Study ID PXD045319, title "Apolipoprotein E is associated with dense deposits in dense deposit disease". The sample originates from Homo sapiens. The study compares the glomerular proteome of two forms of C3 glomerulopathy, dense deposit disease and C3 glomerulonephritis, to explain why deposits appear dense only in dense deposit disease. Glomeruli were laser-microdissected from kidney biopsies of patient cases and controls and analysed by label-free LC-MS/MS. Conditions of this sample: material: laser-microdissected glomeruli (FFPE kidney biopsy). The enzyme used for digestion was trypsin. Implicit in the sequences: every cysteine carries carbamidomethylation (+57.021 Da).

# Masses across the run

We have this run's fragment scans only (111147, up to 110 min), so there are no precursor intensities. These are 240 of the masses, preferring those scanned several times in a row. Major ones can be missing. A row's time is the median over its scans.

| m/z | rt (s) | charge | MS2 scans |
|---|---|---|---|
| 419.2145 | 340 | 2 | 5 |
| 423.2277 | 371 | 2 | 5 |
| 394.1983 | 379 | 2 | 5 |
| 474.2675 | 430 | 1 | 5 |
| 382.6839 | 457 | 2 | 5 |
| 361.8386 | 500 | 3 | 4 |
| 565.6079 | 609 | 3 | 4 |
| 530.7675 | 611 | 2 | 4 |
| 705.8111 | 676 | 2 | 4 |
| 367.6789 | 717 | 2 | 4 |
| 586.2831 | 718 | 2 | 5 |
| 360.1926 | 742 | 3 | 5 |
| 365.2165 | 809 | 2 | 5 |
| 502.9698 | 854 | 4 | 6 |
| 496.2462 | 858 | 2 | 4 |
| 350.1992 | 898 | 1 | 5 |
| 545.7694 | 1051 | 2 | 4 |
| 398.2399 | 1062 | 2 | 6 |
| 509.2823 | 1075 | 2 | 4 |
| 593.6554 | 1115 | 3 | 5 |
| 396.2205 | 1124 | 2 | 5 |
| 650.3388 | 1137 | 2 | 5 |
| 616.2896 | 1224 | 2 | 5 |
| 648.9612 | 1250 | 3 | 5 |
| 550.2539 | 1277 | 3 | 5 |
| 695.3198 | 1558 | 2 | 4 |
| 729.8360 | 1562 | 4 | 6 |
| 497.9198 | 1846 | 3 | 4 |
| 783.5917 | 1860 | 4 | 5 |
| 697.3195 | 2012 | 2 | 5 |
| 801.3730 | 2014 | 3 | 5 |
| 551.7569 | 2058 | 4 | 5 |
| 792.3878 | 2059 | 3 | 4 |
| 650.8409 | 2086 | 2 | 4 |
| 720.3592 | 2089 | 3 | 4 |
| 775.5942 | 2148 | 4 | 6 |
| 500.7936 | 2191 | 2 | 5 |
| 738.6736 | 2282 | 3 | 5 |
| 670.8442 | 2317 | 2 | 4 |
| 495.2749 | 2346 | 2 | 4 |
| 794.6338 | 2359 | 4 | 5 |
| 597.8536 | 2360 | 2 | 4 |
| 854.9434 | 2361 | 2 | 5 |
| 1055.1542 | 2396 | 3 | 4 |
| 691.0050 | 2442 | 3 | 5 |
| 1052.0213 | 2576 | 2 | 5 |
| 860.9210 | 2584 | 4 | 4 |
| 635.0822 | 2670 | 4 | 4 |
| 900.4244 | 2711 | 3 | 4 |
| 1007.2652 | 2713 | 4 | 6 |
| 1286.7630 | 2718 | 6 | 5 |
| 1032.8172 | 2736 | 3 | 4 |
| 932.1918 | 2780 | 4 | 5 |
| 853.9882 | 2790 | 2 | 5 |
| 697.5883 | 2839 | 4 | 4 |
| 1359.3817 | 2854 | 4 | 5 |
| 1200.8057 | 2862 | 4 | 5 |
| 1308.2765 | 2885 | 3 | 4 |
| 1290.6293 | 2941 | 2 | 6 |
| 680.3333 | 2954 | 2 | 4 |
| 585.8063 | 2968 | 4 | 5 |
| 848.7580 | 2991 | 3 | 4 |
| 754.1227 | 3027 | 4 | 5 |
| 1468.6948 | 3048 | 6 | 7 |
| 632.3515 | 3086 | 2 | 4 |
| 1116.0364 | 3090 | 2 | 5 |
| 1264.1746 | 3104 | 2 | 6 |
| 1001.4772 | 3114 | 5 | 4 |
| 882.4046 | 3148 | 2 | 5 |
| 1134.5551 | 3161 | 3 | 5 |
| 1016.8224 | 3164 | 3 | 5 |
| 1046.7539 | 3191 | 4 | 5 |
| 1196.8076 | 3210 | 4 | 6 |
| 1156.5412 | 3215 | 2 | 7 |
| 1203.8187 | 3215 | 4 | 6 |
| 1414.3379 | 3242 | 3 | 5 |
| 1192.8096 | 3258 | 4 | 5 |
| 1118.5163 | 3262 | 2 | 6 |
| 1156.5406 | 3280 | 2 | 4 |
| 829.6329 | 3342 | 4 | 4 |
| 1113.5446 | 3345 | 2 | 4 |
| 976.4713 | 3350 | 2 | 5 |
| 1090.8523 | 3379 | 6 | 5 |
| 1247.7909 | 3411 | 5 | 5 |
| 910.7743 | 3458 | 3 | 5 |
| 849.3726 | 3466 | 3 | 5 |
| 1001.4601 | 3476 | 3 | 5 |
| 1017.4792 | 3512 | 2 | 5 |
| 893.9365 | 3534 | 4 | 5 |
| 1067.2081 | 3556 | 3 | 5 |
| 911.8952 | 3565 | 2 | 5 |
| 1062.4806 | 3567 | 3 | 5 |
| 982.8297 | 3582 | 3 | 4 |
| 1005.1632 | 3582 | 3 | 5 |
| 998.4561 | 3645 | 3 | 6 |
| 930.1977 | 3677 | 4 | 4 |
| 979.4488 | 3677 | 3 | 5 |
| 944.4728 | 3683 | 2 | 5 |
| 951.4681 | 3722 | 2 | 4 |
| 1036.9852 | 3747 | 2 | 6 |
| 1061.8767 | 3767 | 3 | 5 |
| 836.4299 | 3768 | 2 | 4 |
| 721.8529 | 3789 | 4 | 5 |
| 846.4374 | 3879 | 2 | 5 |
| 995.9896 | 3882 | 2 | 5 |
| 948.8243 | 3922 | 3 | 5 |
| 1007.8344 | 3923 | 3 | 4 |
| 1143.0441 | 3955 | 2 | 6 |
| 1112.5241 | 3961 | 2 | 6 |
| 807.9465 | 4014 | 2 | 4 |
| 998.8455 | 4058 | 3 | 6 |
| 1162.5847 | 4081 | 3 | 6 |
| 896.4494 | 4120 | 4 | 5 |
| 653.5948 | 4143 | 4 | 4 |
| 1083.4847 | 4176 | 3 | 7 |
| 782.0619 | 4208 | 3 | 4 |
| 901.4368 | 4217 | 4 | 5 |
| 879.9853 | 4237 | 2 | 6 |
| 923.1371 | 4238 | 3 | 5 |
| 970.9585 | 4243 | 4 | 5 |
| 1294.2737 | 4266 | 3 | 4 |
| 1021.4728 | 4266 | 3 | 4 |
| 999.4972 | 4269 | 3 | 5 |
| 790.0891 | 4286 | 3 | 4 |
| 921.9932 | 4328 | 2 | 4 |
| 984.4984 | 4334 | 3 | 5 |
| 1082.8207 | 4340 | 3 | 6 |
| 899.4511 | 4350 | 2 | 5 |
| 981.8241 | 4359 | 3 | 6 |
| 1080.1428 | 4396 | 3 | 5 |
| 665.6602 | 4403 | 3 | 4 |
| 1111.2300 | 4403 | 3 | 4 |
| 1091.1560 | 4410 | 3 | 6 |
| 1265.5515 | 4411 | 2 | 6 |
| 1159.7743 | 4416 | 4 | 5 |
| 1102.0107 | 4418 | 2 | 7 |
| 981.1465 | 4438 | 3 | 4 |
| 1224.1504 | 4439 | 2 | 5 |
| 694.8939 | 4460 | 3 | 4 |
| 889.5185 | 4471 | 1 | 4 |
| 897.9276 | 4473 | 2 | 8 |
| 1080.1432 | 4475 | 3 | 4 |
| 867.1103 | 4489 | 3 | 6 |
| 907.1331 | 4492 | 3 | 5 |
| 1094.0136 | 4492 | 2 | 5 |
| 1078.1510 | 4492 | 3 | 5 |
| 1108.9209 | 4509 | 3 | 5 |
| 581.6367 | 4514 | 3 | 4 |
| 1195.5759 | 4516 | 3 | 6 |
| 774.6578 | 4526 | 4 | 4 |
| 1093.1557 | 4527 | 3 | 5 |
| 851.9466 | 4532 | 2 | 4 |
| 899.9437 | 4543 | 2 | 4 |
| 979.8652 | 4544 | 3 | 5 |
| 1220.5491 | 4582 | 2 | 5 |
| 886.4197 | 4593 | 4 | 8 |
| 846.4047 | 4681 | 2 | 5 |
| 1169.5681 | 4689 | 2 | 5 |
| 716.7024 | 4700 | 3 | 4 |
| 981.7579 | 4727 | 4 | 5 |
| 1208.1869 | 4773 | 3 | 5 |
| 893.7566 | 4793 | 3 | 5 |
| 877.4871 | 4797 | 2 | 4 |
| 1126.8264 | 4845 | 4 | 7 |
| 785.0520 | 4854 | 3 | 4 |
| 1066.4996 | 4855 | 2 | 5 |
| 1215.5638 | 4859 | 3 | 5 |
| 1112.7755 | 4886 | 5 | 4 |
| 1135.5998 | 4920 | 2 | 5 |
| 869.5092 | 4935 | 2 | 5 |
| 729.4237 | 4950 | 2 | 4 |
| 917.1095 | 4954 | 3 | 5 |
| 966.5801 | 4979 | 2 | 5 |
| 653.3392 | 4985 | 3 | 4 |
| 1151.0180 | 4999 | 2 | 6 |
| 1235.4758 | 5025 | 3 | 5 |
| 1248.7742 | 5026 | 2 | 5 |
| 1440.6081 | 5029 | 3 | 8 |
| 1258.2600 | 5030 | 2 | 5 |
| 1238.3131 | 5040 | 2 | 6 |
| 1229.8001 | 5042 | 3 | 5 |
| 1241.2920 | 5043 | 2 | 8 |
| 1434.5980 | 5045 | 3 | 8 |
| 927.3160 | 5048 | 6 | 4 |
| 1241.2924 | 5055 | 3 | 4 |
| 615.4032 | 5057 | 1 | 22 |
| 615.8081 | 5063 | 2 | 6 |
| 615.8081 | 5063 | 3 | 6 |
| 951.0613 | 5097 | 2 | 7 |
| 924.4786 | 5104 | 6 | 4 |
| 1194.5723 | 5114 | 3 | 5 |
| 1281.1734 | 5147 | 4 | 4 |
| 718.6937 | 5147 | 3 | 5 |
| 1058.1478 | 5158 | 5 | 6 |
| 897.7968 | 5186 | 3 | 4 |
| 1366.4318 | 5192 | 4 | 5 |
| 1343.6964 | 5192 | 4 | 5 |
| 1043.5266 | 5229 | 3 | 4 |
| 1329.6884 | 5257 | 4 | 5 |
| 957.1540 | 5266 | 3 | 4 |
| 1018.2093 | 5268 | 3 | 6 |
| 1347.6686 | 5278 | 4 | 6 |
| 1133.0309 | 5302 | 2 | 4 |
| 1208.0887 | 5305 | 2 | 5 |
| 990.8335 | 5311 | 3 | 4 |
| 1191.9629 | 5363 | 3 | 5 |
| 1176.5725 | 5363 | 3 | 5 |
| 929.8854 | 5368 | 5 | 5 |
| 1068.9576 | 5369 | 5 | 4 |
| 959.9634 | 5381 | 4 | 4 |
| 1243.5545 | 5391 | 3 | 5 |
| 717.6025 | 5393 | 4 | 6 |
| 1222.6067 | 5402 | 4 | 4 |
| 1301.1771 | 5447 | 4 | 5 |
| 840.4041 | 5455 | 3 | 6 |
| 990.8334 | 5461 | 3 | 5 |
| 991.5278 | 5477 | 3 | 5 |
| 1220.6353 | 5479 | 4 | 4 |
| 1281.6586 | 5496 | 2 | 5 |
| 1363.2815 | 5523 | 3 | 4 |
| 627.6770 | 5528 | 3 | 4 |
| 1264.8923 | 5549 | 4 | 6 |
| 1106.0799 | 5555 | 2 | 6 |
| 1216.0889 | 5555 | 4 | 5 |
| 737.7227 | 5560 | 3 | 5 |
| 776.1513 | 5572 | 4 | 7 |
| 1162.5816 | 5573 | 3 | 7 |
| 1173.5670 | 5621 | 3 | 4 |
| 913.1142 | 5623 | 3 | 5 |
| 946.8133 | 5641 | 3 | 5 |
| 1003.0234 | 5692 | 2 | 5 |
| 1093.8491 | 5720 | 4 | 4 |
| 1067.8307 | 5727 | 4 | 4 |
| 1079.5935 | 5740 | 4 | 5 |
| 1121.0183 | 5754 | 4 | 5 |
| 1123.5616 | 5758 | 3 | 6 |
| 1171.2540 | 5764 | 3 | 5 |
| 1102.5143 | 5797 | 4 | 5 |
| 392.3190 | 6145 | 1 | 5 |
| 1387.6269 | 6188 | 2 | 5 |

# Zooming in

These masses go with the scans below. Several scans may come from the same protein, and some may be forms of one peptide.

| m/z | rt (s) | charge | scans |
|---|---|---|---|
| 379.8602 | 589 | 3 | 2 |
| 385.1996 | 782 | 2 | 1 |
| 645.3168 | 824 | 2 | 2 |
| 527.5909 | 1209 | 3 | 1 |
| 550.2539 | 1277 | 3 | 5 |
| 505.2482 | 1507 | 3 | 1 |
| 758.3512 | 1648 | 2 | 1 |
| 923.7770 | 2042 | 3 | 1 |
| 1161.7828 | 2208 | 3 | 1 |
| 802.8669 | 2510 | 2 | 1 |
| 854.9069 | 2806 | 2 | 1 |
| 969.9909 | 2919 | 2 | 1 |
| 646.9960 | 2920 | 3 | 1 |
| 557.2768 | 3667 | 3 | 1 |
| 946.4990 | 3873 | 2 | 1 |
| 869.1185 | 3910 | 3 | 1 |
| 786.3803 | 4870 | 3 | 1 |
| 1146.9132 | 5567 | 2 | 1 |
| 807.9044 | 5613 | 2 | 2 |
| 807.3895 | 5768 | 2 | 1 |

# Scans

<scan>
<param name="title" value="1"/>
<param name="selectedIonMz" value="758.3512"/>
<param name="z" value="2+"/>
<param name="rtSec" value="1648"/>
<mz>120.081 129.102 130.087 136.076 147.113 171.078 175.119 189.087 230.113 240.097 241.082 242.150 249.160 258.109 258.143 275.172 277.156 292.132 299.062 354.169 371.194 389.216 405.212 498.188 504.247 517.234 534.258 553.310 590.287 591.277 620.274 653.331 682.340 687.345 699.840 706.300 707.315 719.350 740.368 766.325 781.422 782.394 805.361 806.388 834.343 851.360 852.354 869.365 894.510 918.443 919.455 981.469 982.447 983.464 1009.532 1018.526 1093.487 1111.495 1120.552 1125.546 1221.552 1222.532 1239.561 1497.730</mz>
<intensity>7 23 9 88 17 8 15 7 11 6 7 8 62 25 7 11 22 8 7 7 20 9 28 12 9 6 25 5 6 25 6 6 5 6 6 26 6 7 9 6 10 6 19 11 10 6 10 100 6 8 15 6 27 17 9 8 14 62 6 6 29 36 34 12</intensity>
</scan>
Sequence: YLQEIYN[Deamidated]SN[Deamidated]NQK
Confidence: 95%
Could also be: YLQEIYN[Deamidated]SNN[Deamidated]QK (prob. 5%)
Localization is not certain.
Fragment annotation under the best match:
mz,ion
147.113,y1
275.172,y2
389.216,y3
504.247,y4
591.277,y5
706.300,y6
869.365,y7
982.447,y8
1111.495,y9
1239.561,y10
620.274,y10 2+
277.156,b2
405.212,b3
534.258,b4
129.102,y1-H2O
130.087,y1-NH3
258.143,y2-NH3
851.360,y7-H2O
852.354,y7-NH3
1093.487,y9-H2O
1221.552,y10-H2O
1222.532,y10-NH3
517.234,b4-NH3
249.160,a2
230.113,internal QE-CO
240.097,internal QE-H2O
242.150,internal LQ
258.109,internal QE
371.194,internal LQE
136.076,imm. Y

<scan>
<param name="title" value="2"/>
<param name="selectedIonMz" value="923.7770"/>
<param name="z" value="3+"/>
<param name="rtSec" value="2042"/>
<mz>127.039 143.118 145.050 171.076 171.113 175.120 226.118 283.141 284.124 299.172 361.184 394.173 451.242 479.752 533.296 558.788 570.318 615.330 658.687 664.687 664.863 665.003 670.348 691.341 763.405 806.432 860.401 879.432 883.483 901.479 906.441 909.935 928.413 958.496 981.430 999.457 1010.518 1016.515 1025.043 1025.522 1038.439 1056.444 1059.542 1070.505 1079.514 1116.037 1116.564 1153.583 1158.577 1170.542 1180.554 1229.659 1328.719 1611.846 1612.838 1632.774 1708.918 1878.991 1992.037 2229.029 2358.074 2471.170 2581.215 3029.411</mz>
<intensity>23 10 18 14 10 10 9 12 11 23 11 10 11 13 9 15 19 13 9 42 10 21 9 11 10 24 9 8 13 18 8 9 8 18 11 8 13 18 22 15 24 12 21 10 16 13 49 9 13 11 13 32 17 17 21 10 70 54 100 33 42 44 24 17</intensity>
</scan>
Sequence: VAQLEAQCQEPCKDTVQ[Deamidated]IHDITGK
Confidence: 20%
Could also be: VAQLEAQCQ[Deamidated]EPCKDTVQIHDITGK (prob. 15%); VAQLEAQ[Deamidated]CQEPCKDTVQIHDITGK (prob. 15%)
Localization is not certain.
Fragment annotation under the best match:
mz,ion
533.296,y5
670.348,y6
1079.514,y18 2+
2229.029,y19
2358.074,y20
2471.170,y21
171.113,b2
299.172,b3
1070.505,y18-H2O 2+
1170.542,y20-H2O 2+
2581.215,y22-H2O
143.118,a2

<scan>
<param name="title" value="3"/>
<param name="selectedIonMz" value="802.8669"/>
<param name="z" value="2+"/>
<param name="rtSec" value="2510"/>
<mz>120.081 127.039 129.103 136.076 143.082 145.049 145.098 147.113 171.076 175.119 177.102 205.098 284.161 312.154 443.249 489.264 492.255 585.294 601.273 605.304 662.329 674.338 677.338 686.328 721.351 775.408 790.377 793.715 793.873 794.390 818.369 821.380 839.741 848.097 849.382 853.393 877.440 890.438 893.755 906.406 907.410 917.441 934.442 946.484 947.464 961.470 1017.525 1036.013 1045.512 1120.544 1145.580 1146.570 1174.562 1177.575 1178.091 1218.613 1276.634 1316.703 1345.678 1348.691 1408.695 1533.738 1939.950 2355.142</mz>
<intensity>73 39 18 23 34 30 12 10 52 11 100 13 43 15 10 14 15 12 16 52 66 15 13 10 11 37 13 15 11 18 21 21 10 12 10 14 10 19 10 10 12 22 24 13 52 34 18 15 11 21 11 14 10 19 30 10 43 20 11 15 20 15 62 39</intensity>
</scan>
Sequence: unassigned

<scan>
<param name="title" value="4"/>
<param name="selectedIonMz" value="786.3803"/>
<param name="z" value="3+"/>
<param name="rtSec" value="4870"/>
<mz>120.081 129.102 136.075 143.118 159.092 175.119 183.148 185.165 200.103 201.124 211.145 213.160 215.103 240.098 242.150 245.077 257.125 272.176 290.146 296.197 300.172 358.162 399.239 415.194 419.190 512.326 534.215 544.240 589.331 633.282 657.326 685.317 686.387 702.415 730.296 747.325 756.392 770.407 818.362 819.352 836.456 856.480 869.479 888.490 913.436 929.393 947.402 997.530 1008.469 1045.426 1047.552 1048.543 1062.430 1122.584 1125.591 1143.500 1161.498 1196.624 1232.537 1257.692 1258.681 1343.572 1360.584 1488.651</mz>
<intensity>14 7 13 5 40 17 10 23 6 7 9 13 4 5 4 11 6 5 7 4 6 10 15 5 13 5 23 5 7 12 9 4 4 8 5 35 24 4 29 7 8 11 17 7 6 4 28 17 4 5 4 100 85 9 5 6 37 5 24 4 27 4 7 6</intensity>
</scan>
Sequence: unassigned

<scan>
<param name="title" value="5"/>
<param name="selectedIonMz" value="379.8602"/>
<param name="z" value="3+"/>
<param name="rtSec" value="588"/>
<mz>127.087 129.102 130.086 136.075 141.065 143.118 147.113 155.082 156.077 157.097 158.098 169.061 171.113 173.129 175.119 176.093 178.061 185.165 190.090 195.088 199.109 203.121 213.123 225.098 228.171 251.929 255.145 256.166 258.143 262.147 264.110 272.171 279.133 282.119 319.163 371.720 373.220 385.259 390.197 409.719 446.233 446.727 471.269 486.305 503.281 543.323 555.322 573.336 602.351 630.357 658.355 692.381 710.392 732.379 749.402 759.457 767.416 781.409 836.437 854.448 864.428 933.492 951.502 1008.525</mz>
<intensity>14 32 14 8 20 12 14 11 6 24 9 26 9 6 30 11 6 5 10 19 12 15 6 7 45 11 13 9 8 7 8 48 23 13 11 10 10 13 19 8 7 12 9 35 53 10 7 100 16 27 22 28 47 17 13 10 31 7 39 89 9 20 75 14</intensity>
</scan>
Sequence: EGPSGHSTLPR
Confidence: 99%
Could also be: n/a
Fragment annotation:
mz,ion
175.119,y1
272.171,y2
385.259,y3
486.305,y4
573.336,y5
710.392,y6
767.416,y7
854.448,y8
951.502,y9
1008.525,y10
255.145,y2-NH3
555.322,y5-H2O
692.381,y6-H2O
749.402,y7-H2O
836.437,y8-H2O
933.492,y9-H2O
169.061,b2-H2O
127.087,internal GP-CO
155.082,internal GP
195.088,internal GH
225.098,internal HS
264.110,internal SGH-H2O
282.119,internal SGH

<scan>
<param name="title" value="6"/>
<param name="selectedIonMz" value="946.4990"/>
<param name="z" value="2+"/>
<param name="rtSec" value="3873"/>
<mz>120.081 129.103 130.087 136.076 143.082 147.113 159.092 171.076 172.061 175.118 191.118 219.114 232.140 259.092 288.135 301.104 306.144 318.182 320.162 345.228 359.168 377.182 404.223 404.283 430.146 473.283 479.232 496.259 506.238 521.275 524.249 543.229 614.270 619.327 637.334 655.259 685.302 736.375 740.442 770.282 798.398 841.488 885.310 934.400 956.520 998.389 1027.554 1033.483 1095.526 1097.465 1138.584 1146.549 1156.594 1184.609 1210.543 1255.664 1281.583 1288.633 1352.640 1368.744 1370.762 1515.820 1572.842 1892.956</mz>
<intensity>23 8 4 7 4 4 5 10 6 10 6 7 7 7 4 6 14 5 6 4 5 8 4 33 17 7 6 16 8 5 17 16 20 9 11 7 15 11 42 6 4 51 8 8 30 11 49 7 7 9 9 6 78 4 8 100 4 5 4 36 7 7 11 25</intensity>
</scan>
Sequence: AFTGFIVEADTPGIQIGR
Confidence: 99%
Could also be: n/a
Fragment annotation:
mz,ion
175.118,y1
232.140,y2
345.228,y3
473.283,y4
740.442,y7
841.488,y8
956.520,y9
1027.554,y10
1156.594,y11
1255.664,y12
1368.744,y13
1515.820,y14
1572.842,y15
219.114,b2
320.162,b3
377.182,b4
524.249,b5
637.334,b6
1138.584,y11-H2O
359.168,b4-H2O
506.238,b5-H2O
619.327,b6-H2O
1288.633,b13-H2O
191.118,a2
496.259,a5
288.135,internal FTG-H2O
306.144,internal FTG
318.182,internal GFI
120.081,imm. F

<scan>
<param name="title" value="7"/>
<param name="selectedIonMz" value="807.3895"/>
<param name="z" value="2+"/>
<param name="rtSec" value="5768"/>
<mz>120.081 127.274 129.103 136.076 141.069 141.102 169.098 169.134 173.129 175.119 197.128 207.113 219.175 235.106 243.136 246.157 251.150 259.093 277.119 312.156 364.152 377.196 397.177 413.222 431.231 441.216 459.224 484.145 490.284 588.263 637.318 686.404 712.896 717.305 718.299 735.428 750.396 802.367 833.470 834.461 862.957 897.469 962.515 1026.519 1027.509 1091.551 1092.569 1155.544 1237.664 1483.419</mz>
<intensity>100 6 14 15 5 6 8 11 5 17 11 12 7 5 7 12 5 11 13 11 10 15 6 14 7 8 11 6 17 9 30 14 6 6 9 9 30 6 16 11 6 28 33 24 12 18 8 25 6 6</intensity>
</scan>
Sequence: [Gln->pyro-Glu]-QLSFEEFIM[Oxidation]LMAR
Confidence: 99%
Could also be: n/a
Fragment annotation:
mz,ion
175.119,y1
246.157,y2
377.196,y3
490.284,y4
637.318,y5
750.396,y6
897.469,y7
1026.519,y8
1155.544,y9
312.156,b3
459.224,b4
588.263,b5
717.305,b6
686.404,y6-CH4SO
833.470,y7-CH4SO
962.515,y8-CH4SO
1091.551,y9-CH4SO
207.113,b2-H2O
441.216,b4-H2O
197.128,a2
431.231,a4
235.106,internal SF
259.093,internal EE
277.119,internal FE
364.152,internal SFE
120.081,imm. F

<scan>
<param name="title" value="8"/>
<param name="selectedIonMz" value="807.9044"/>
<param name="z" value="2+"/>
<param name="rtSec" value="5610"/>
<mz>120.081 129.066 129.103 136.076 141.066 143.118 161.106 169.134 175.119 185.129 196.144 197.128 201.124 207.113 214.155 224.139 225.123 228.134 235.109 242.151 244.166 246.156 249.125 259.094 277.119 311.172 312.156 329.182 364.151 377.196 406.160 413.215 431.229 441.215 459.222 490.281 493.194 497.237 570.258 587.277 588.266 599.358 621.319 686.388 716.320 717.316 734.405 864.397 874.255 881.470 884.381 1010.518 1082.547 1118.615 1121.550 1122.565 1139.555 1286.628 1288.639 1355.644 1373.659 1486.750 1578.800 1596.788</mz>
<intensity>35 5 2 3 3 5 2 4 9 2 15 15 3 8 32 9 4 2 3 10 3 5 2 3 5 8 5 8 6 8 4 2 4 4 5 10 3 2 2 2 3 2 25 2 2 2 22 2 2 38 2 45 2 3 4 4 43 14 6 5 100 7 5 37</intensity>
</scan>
Relative to scan 7, the neutral mass is about 1.03 Da heavier. Shared peaks include scan 7's y1, y2, y3 and y4.
Sequence: QLSFEEFIMLMAR
Confidence: 99%
Could also be: n/a
Fragment annotation:
mz,ion
175.119,y1
246.156,y2
377.196,y3
490.281,y4
621.319,y5
734.405,y6
881.470,y7
1010.518,y8
1139.555,y9
1286.628,y10
1373.659,y11
1486.750,y12
242.151,b2
329.182,b3
1121.550,y9-H2O
1355.644,y11-H2O
224.139,b2-H2O
225.123,b2-NH3
311.172,b3-H2O
312.156,b3-NH3
459.222,b4-NH3
587.277,b5-H2O
588.266,b5-NH3
716.320,b6-H2O
717.316,b6-NH3
214.155,a2
201.124,internal LS
207.113,internal SF-CO
235.109,internal SF
249.125,internal FE-CO
259.094,internal EE
277.119,internal FE
364.151,internal SFE
406.160,internal FEE
493.194,internal SFEE
120.081,imm. F

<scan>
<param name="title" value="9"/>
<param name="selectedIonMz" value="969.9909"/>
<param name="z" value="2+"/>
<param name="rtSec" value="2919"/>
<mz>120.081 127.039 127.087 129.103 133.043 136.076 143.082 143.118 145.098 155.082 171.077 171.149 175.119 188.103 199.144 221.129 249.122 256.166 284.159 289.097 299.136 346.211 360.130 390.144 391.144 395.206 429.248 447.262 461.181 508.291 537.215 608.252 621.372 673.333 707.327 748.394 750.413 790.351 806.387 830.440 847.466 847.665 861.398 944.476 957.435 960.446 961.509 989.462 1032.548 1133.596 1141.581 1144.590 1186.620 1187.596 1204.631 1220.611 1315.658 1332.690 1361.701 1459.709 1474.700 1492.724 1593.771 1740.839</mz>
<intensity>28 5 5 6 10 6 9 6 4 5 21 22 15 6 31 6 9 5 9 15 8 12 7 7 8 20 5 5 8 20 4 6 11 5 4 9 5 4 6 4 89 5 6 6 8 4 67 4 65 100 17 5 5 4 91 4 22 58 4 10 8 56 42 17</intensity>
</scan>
Sequence: VVFTCQATANPEILGYR
Confidence: 99%
Could also be: n/a
Fragment annotation:
mz,ion
175.119,y1
395.206,y3
508.291,y4
621.372,y5
750.413,y6
847.466,y7
961.509,y8
1032.548,y9
1133.596,y10
1204.631,y11
1332.690,y12
1492.724,y13
1593.771,y14
1740.839,y15
199.144,b2
346.211,b3
447.262,b4
806.387,b7
830.440,y7-NH3
944.476,y8-NH3
1186.620,y11-H2O
1187.596,y11-NH3
1315.658,y12-NH3
1474.700,y13-H2O
429.248,b4-H2O
171.149,a2
221.129,internal FT-CO
249.122,internal FT
289.097,internal CQ
390.144,internal TCQ
461.181,internal TCQA
537.215,internal FTCQ
120.081,imm. F
133.043,imm. C(cam)
136.076,imm. Y

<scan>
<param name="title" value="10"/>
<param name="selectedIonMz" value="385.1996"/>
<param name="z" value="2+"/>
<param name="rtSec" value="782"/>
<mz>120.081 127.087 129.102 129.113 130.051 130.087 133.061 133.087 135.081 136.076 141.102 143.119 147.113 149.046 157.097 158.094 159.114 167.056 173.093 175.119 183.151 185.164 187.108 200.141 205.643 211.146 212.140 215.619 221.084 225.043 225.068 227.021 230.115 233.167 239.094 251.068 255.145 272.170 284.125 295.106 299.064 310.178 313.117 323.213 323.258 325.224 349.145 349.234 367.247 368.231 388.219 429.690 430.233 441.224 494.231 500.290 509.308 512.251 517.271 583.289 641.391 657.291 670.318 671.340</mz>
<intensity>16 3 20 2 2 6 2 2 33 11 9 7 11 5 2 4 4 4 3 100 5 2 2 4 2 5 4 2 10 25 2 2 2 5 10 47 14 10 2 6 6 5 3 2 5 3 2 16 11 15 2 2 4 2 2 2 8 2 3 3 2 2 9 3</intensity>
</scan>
Sequence: VSAAMYK
Confidence: 90%
Could also be: n/a
Fragment annotation:
mz,ion
147.113,y1
310.178,y2
441.224,y3
512.251,y4
583.289,y5
670.318,y6
187.108,b2
129.102,y1-H2O
130.087,y1-NH3
159.114,a2
136.076,imm. Y

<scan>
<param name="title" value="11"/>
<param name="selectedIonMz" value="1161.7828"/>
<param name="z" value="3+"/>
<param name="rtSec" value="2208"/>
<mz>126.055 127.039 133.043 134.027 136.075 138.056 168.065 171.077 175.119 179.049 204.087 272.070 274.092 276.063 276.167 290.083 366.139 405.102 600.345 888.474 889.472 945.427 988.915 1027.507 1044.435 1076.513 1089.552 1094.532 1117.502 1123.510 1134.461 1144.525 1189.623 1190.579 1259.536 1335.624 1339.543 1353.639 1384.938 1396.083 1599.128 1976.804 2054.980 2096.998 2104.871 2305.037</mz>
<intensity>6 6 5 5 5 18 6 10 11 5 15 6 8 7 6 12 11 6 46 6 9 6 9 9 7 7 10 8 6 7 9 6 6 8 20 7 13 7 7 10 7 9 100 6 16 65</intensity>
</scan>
Sequence: unassigned

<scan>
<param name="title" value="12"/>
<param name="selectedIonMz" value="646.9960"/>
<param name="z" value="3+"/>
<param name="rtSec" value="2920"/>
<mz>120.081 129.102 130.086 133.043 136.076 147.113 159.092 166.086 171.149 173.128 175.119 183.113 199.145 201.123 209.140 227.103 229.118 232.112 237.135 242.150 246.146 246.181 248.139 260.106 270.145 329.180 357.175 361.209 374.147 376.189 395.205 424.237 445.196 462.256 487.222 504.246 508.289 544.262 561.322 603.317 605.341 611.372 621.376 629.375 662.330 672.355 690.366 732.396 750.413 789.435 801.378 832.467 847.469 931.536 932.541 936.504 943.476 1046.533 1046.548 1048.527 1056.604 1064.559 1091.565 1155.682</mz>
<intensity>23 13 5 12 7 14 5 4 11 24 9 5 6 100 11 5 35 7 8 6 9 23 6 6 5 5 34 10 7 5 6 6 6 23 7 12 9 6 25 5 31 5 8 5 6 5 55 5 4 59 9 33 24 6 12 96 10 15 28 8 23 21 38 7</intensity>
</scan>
Same neutral mass as scan 9, in a different charge state and at about the same time. Shared peaks include scan 9's b2, y1, y3, y4, y5, y6 and y7.
Sequence: VVFTCQATANPEILGYR
Confidence: 90%
Could also be: n/a
Fragment annotation:
mz,ion
175.119,y1
395.205,y3
508.289,y4
621.376,y5
750.413,y6
847.469,y7
424.237,y7 2+
199.145,b2
171.149,a2
120.081,imm. F
133.043,imm. C(cam)
136.076,imm. Y
Further peaks fit a co-eluting peptide: DLQFVEVTDVK, charge 2, m/z 646.84; its peaks: y1 147.113, b2 229.118, y2 246.181, b3 357.175, y3 361.209, y4 462.256, b4 504.246, y5 561.322, b5 603.317, y6 690.366, y7 789.435, y8 936.504, y9 1064.559

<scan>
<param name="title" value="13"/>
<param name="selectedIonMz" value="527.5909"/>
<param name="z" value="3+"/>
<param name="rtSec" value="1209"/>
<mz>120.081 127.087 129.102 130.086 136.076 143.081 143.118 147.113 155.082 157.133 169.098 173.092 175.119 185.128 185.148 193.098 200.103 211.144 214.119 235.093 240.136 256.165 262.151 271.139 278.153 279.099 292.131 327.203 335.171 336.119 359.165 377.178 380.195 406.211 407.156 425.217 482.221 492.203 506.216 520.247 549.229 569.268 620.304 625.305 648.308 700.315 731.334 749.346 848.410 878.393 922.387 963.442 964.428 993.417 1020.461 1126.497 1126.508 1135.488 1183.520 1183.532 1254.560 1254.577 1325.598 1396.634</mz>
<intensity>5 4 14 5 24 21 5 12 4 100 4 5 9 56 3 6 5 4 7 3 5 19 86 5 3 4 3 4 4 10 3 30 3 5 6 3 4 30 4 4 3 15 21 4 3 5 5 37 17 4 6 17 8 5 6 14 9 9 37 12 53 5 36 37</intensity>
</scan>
Sequence: ALAAAGYDVEKN[Deamidated]N[Deamidated]SR
Confidence: 99%
Could also be: n/a
Fragment annotation:
mz,ion
175.119,y1
262.151,y2
377.178,y3
492.203,y4
620.304,y5
749.346,y6
848.410,y7
963.442,y8
482.221,y8 2+
1126.497,y9
1183.520,y10
1254.560,y11
1325.598,y12
1396.634,y13
185.128,b2
256.165,b3
327.203,b4
359.165,y3-H2O
731.334,y6-H2O
157.133,a2
143.081,internal AA
200.103,internal AAG
214.119,internal AAA
271.139,internal AAAG
279.099,internal YD
292.131,internal AGY
336.119,internal GYD
407.156,internal AGYD
136.076,imm. Y

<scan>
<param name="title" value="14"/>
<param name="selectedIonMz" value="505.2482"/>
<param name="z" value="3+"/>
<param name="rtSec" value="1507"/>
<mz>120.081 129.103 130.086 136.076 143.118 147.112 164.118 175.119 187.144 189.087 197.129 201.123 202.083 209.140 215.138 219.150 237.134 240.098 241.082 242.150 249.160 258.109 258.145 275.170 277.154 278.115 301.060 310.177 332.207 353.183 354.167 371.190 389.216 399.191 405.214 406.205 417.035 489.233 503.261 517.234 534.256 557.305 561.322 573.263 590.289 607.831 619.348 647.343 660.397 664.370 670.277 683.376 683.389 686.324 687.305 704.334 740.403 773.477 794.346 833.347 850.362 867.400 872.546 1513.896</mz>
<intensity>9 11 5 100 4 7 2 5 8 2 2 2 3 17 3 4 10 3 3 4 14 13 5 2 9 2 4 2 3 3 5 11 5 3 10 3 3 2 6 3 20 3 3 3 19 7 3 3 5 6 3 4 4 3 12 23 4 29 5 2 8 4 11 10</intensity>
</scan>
Compared with scan 1, the neutral mass is about 1.97 Da lighter. The peaks in common include that scan's b2, b3, b4, y1, y2 and y3. Shifted by that mass: scan 1's y6 to 704.334, y7 to 867.400.
Sequence: YLQEIYNSNNQK
Confidence: 99%
Could also be: n/a
Fragment annotation:
mz,ion
147.112,y1
275.170,y2
389.216,y3
503.261,y4
590.289,y5
704.334,y6
867.400,y7
277.154,b2
405.214,b3
534.256,b4
647.343,b5
129.103,y1-H2O
130.086,y1-NH3
258.145,y2-NH3
573.263,y5-NH3
686.324,y6-H2O
687.305,y6-NH3
850.362,y7-NH3
517.234,b4-NH3
249.160,a2
619.348,a5
202.083,internal NS
240.098,internal QE-H2O
242.150,internal LQ
258.109,internal QE
278.115,internal YN
136.076,imm. Y

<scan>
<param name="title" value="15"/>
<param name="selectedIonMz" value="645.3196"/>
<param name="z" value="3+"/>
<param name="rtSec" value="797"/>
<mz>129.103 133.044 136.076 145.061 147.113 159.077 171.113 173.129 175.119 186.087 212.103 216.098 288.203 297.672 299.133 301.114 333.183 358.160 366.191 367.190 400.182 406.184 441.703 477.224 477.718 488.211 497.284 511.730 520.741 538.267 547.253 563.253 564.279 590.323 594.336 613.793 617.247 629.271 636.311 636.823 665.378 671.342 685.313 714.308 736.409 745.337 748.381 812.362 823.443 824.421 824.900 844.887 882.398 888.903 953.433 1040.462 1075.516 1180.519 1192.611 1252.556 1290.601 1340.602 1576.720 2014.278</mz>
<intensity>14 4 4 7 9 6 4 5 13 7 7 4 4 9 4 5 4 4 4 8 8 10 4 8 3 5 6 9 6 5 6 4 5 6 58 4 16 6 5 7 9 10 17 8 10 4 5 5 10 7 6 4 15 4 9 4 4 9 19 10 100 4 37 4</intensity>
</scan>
Sequence: RSEDEPPAASASAAPPPQR
Confidence: 99%
Could also be: n/a
Fragment annotation:
mz,ion
175.119,y1
497.284,y4
594.336,y5
297.672,y5 2+
665.378,y6
736.409,y7
823.443,y8
488.211,b4
617.247,b5
714.308,b6
406.184,b7 2+
882.398,b8
441.703,b8 2+
953.433,b9
477.224,b9 2+
1040.462,b10
520.741,b10 2+
1340.602,b14
511.730,b10-H2O 2+
547.253,b11-H2O 2+
1180.519,b12-H2O
1252.556,b13-NH3

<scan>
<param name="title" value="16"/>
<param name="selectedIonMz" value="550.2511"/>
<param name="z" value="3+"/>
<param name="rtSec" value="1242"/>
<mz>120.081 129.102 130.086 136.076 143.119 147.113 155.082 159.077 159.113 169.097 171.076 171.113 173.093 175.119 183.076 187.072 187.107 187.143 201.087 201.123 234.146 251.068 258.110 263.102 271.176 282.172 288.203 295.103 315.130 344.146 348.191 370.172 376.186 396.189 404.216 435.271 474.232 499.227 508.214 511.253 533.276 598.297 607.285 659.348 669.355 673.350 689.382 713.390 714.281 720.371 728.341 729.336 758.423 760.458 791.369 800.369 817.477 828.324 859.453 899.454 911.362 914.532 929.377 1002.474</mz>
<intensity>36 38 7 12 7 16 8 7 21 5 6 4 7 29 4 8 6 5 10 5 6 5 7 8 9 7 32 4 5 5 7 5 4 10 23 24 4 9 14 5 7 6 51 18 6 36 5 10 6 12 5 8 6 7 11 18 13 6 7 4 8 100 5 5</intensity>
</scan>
Sequence: FN[Deamidated]AHGDANTIVCNSK
Confidence: 95%
Could also be: n/a
Fragment annotation:
mz,ion
147.113,y1
234.146,y2
348.191,y3
508.214,y4
607.285,y5
720.371,y6
263.102,b2
714.281,b7
828.324,b8
929.377,b9
129.102,y1-H2O
130.086,y1-NH3
911.362,b9-H2O
120.081,imm. F

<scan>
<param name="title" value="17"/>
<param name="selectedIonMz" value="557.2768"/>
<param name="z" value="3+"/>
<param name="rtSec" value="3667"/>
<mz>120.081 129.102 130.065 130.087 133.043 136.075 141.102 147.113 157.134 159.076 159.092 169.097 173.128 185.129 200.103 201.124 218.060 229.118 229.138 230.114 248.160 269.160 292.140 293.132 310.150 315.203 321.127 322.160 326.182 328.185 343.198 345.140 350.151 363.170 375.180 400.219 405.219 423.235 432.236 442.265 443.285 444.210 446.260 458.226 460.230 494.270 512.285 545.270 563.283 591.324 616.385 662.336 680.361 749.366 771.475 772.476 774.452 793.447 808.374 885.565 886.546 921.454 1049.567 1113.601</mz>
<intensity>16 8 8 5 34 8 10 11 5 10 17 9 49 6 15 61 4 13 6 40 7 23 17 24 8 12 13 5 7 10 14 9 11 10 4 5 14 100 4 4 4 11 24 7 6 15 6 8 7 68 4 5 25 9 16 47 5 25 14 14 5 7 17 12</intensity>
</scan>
Sequence: SIAQYWLGCPAPGHL
Confidence: 99%
Could also be: n/a
Fragment annotation:
mz,ion
269.160,y2
326.182,y3
423.235,y4
494.270,y5
591.324,y6
808.374,y8
921.454,y9
201.124,b2
400.219,b4
563.283,b5
749.366,b6
545.270,b5-H2O
173.128,a2
292.140,internal PGH
460.230,internal PAPGH
133.043,imm. C(cam)
136.075,imm. Y
159.092,imm. W

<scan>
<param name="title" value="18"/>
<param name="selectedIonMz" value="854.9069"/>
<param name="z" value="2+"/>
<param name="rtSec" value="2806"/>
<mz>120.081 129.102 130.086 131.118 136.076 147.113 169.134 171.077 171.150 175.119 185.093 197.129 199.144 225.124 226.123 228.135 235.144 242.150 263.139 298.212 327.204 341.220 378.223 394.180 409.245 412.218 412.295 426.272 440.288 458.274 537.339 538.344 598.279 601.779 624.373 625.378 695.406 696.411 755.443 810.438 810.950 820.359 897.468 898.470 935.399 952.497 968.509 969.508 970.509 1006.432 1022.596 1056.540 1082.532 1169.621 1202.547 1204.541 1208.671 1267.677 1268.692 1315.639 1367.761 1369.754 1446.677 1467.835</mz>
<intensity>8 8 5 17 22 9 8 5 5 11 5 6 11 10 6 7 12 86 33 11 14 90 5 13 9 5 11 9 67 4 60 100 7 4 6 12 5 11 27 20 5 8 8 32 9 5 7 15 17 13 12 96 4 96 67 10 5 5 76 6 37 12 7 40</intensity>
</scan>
Sequence: YVMLPVADQDQ[Deamidated]CIR
Confidence: 50%
Could also be: YVMLPVADQ[Deamidated]DQCIR (prob. 45%)
Localization is not certain.
Fragment annotation under the best match:
mz,ion
175.119,y1
820.359,y6
935.399,y7
1006.432,y8
1202.547,y10
601.779,y10 2+
1315.639,y11
1446.677,y12
263.139,b2
394.180,b3
235.144,a2
136.076,imm. Y

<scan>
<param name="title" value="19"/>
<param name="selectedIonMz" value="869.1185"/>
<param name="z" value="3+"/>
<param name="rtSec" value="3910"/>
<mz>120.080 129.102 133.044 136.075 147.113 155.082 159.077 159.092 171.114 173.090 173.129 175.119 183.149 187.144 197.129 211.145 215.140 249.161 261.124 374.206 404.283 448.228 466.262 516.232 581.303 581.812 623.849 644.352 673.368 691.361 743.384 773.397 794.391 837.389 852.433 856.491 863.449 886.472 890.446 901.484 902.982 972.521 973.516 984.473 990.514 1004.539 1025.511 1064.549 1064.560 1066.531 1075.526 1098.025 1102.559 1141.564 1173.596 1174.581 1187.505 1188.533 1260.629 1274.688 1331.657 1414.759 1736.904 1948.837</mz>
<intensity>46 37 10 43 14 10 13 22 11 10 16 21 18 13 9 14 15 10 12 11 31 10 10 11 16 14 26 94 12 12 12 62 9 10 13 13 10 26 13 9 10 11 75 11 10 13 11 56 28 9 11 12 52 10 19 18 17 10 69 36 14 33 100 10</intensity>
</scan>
Sequence: YPLPGHLASAGPLASAESLEPVSWR
Confidence: 99%
Could also be: n/a
Fragment annotation:
mz,ion
175.119,y1
448.228,y3
644.352,y5
773.397,y6
886.472,y7
973.516,y8
1102.559,y9
1173.596,y10
1260.629,y11
1331.657,y12
261.124,b2
374.206,b3
1064.549,b11
581.303,b12 2+
1274.688,b13
673.368,b14 2+
1414.759,b15-H2O
743.384,b16-H2O 2+
863.449,parent-NH3 3+
155.082,internal PG
159.077,internal AS
183.149,internal PL-CO
197.129,internal PV
211.145,internal PL
136.075,imm. Y
159.092,imm. W

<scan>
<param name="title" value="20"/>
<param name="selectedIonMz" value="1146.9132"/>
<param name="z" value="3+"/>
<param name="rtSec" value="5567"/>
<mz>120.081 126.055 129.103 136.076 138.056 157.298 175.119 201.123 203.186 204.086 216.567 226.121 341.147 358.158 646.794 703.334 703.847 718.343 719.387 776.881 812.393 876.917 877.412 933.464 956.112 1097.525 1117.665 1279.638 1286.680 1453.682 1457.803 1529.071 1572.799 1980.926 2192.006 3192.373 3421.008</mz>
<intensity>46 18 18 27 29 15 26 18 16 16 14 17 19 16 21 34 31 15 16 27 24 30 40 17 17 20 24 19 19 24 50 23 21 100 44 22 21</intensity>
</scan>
Sequence: KPGSPWENVCHLFAELDPDQPAGAIVTFITK via the M+1 peak
Confidence: 90%
Could also be: n/a
Fragment annotation:
mz,ion
1117.665,y11
1457.803,y14
1572.799,y15
646.794,b11 2+
703.334,b12 2+
776.881,b13 2+
812.393,b14 2+
876.917,b15 2+
933.464,b16 2+
1980.926,b17
129.103,y1-H2O
201.123,internal VT
226.121,internal QP
341.147,internal PDQ
120.081,imm. F
877.412,b15 2+ iso1

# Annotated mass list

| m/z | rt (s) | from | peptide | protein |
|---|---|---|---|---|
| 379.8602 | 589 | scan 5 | EGPSGHSTLPR | TNS2 |
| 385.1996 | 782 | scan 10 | VSAAMYK | CYFIP1 |
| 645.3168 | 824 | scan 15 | RSEDEPPAASASAAPPPQR | PAWR |
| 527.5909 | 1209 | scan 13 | ALAAAGYDVEKN[Deamidated]N[Deamidated]SR | H1-4 (or a close relative) |
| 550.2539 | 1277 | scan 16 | FN[Deamidated]AHGDANTIVCNSK | LGALS1 |
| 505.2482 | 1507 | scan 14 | YLQEIYNSNNQK | FGG |
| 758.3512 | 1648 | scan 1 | YLQEIYN[Deamidated]SN[Deamidated]NQK (site uncertain) | FGG |
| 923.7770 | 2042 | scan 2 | VAQLEAQCQEPCKDTVQ[Deamidated]IHDITGK (only a guess) | FGG, if the peptide is right |
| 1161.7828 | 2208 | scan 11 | unlabelled | - |
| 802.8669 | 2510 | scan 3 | unlabelled | - |
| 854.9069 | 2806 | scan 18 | YVMLPVADQDQ[Deamidated]CIR (site uncertain) | HP |
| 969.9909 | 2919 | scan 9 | VVFTCQATANPEILGYR | KIRREL1 |
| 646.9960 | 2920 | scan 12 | VVFTCQATANPEILGYR | KIRREL1 |
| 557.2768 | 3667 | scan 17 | SIAQYWLGCPAPGHL | VTN |
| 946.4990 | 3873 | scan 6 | AFTGFIVEADTPGIQIGR | ACADM |
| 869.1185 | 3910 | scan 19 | YPLPGHLASAGPLASAESLEPVSWR | TNS2 |
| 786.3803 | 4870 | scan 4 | unlabelled | - |
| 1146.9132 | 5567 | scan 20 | KPGSPWENVCHLFAELDPDQPAGAIVTFITK via the M+1 peak | TNS2 |
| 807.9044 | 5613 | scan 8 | QLSFEEFIMLMAR | S100A9 |
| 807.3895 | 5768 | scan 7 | [Gln->pyro-Glu]-QLSFEEFIM[Oxidation]LMAR | S100A9 |

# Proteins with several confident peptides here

- Scans 5, 19 and 20: 3 peptides of Tensin-2 (TNS2, Q63HR2). These scans cover residues 857-892 and 1372-1402 of its 1409 residues.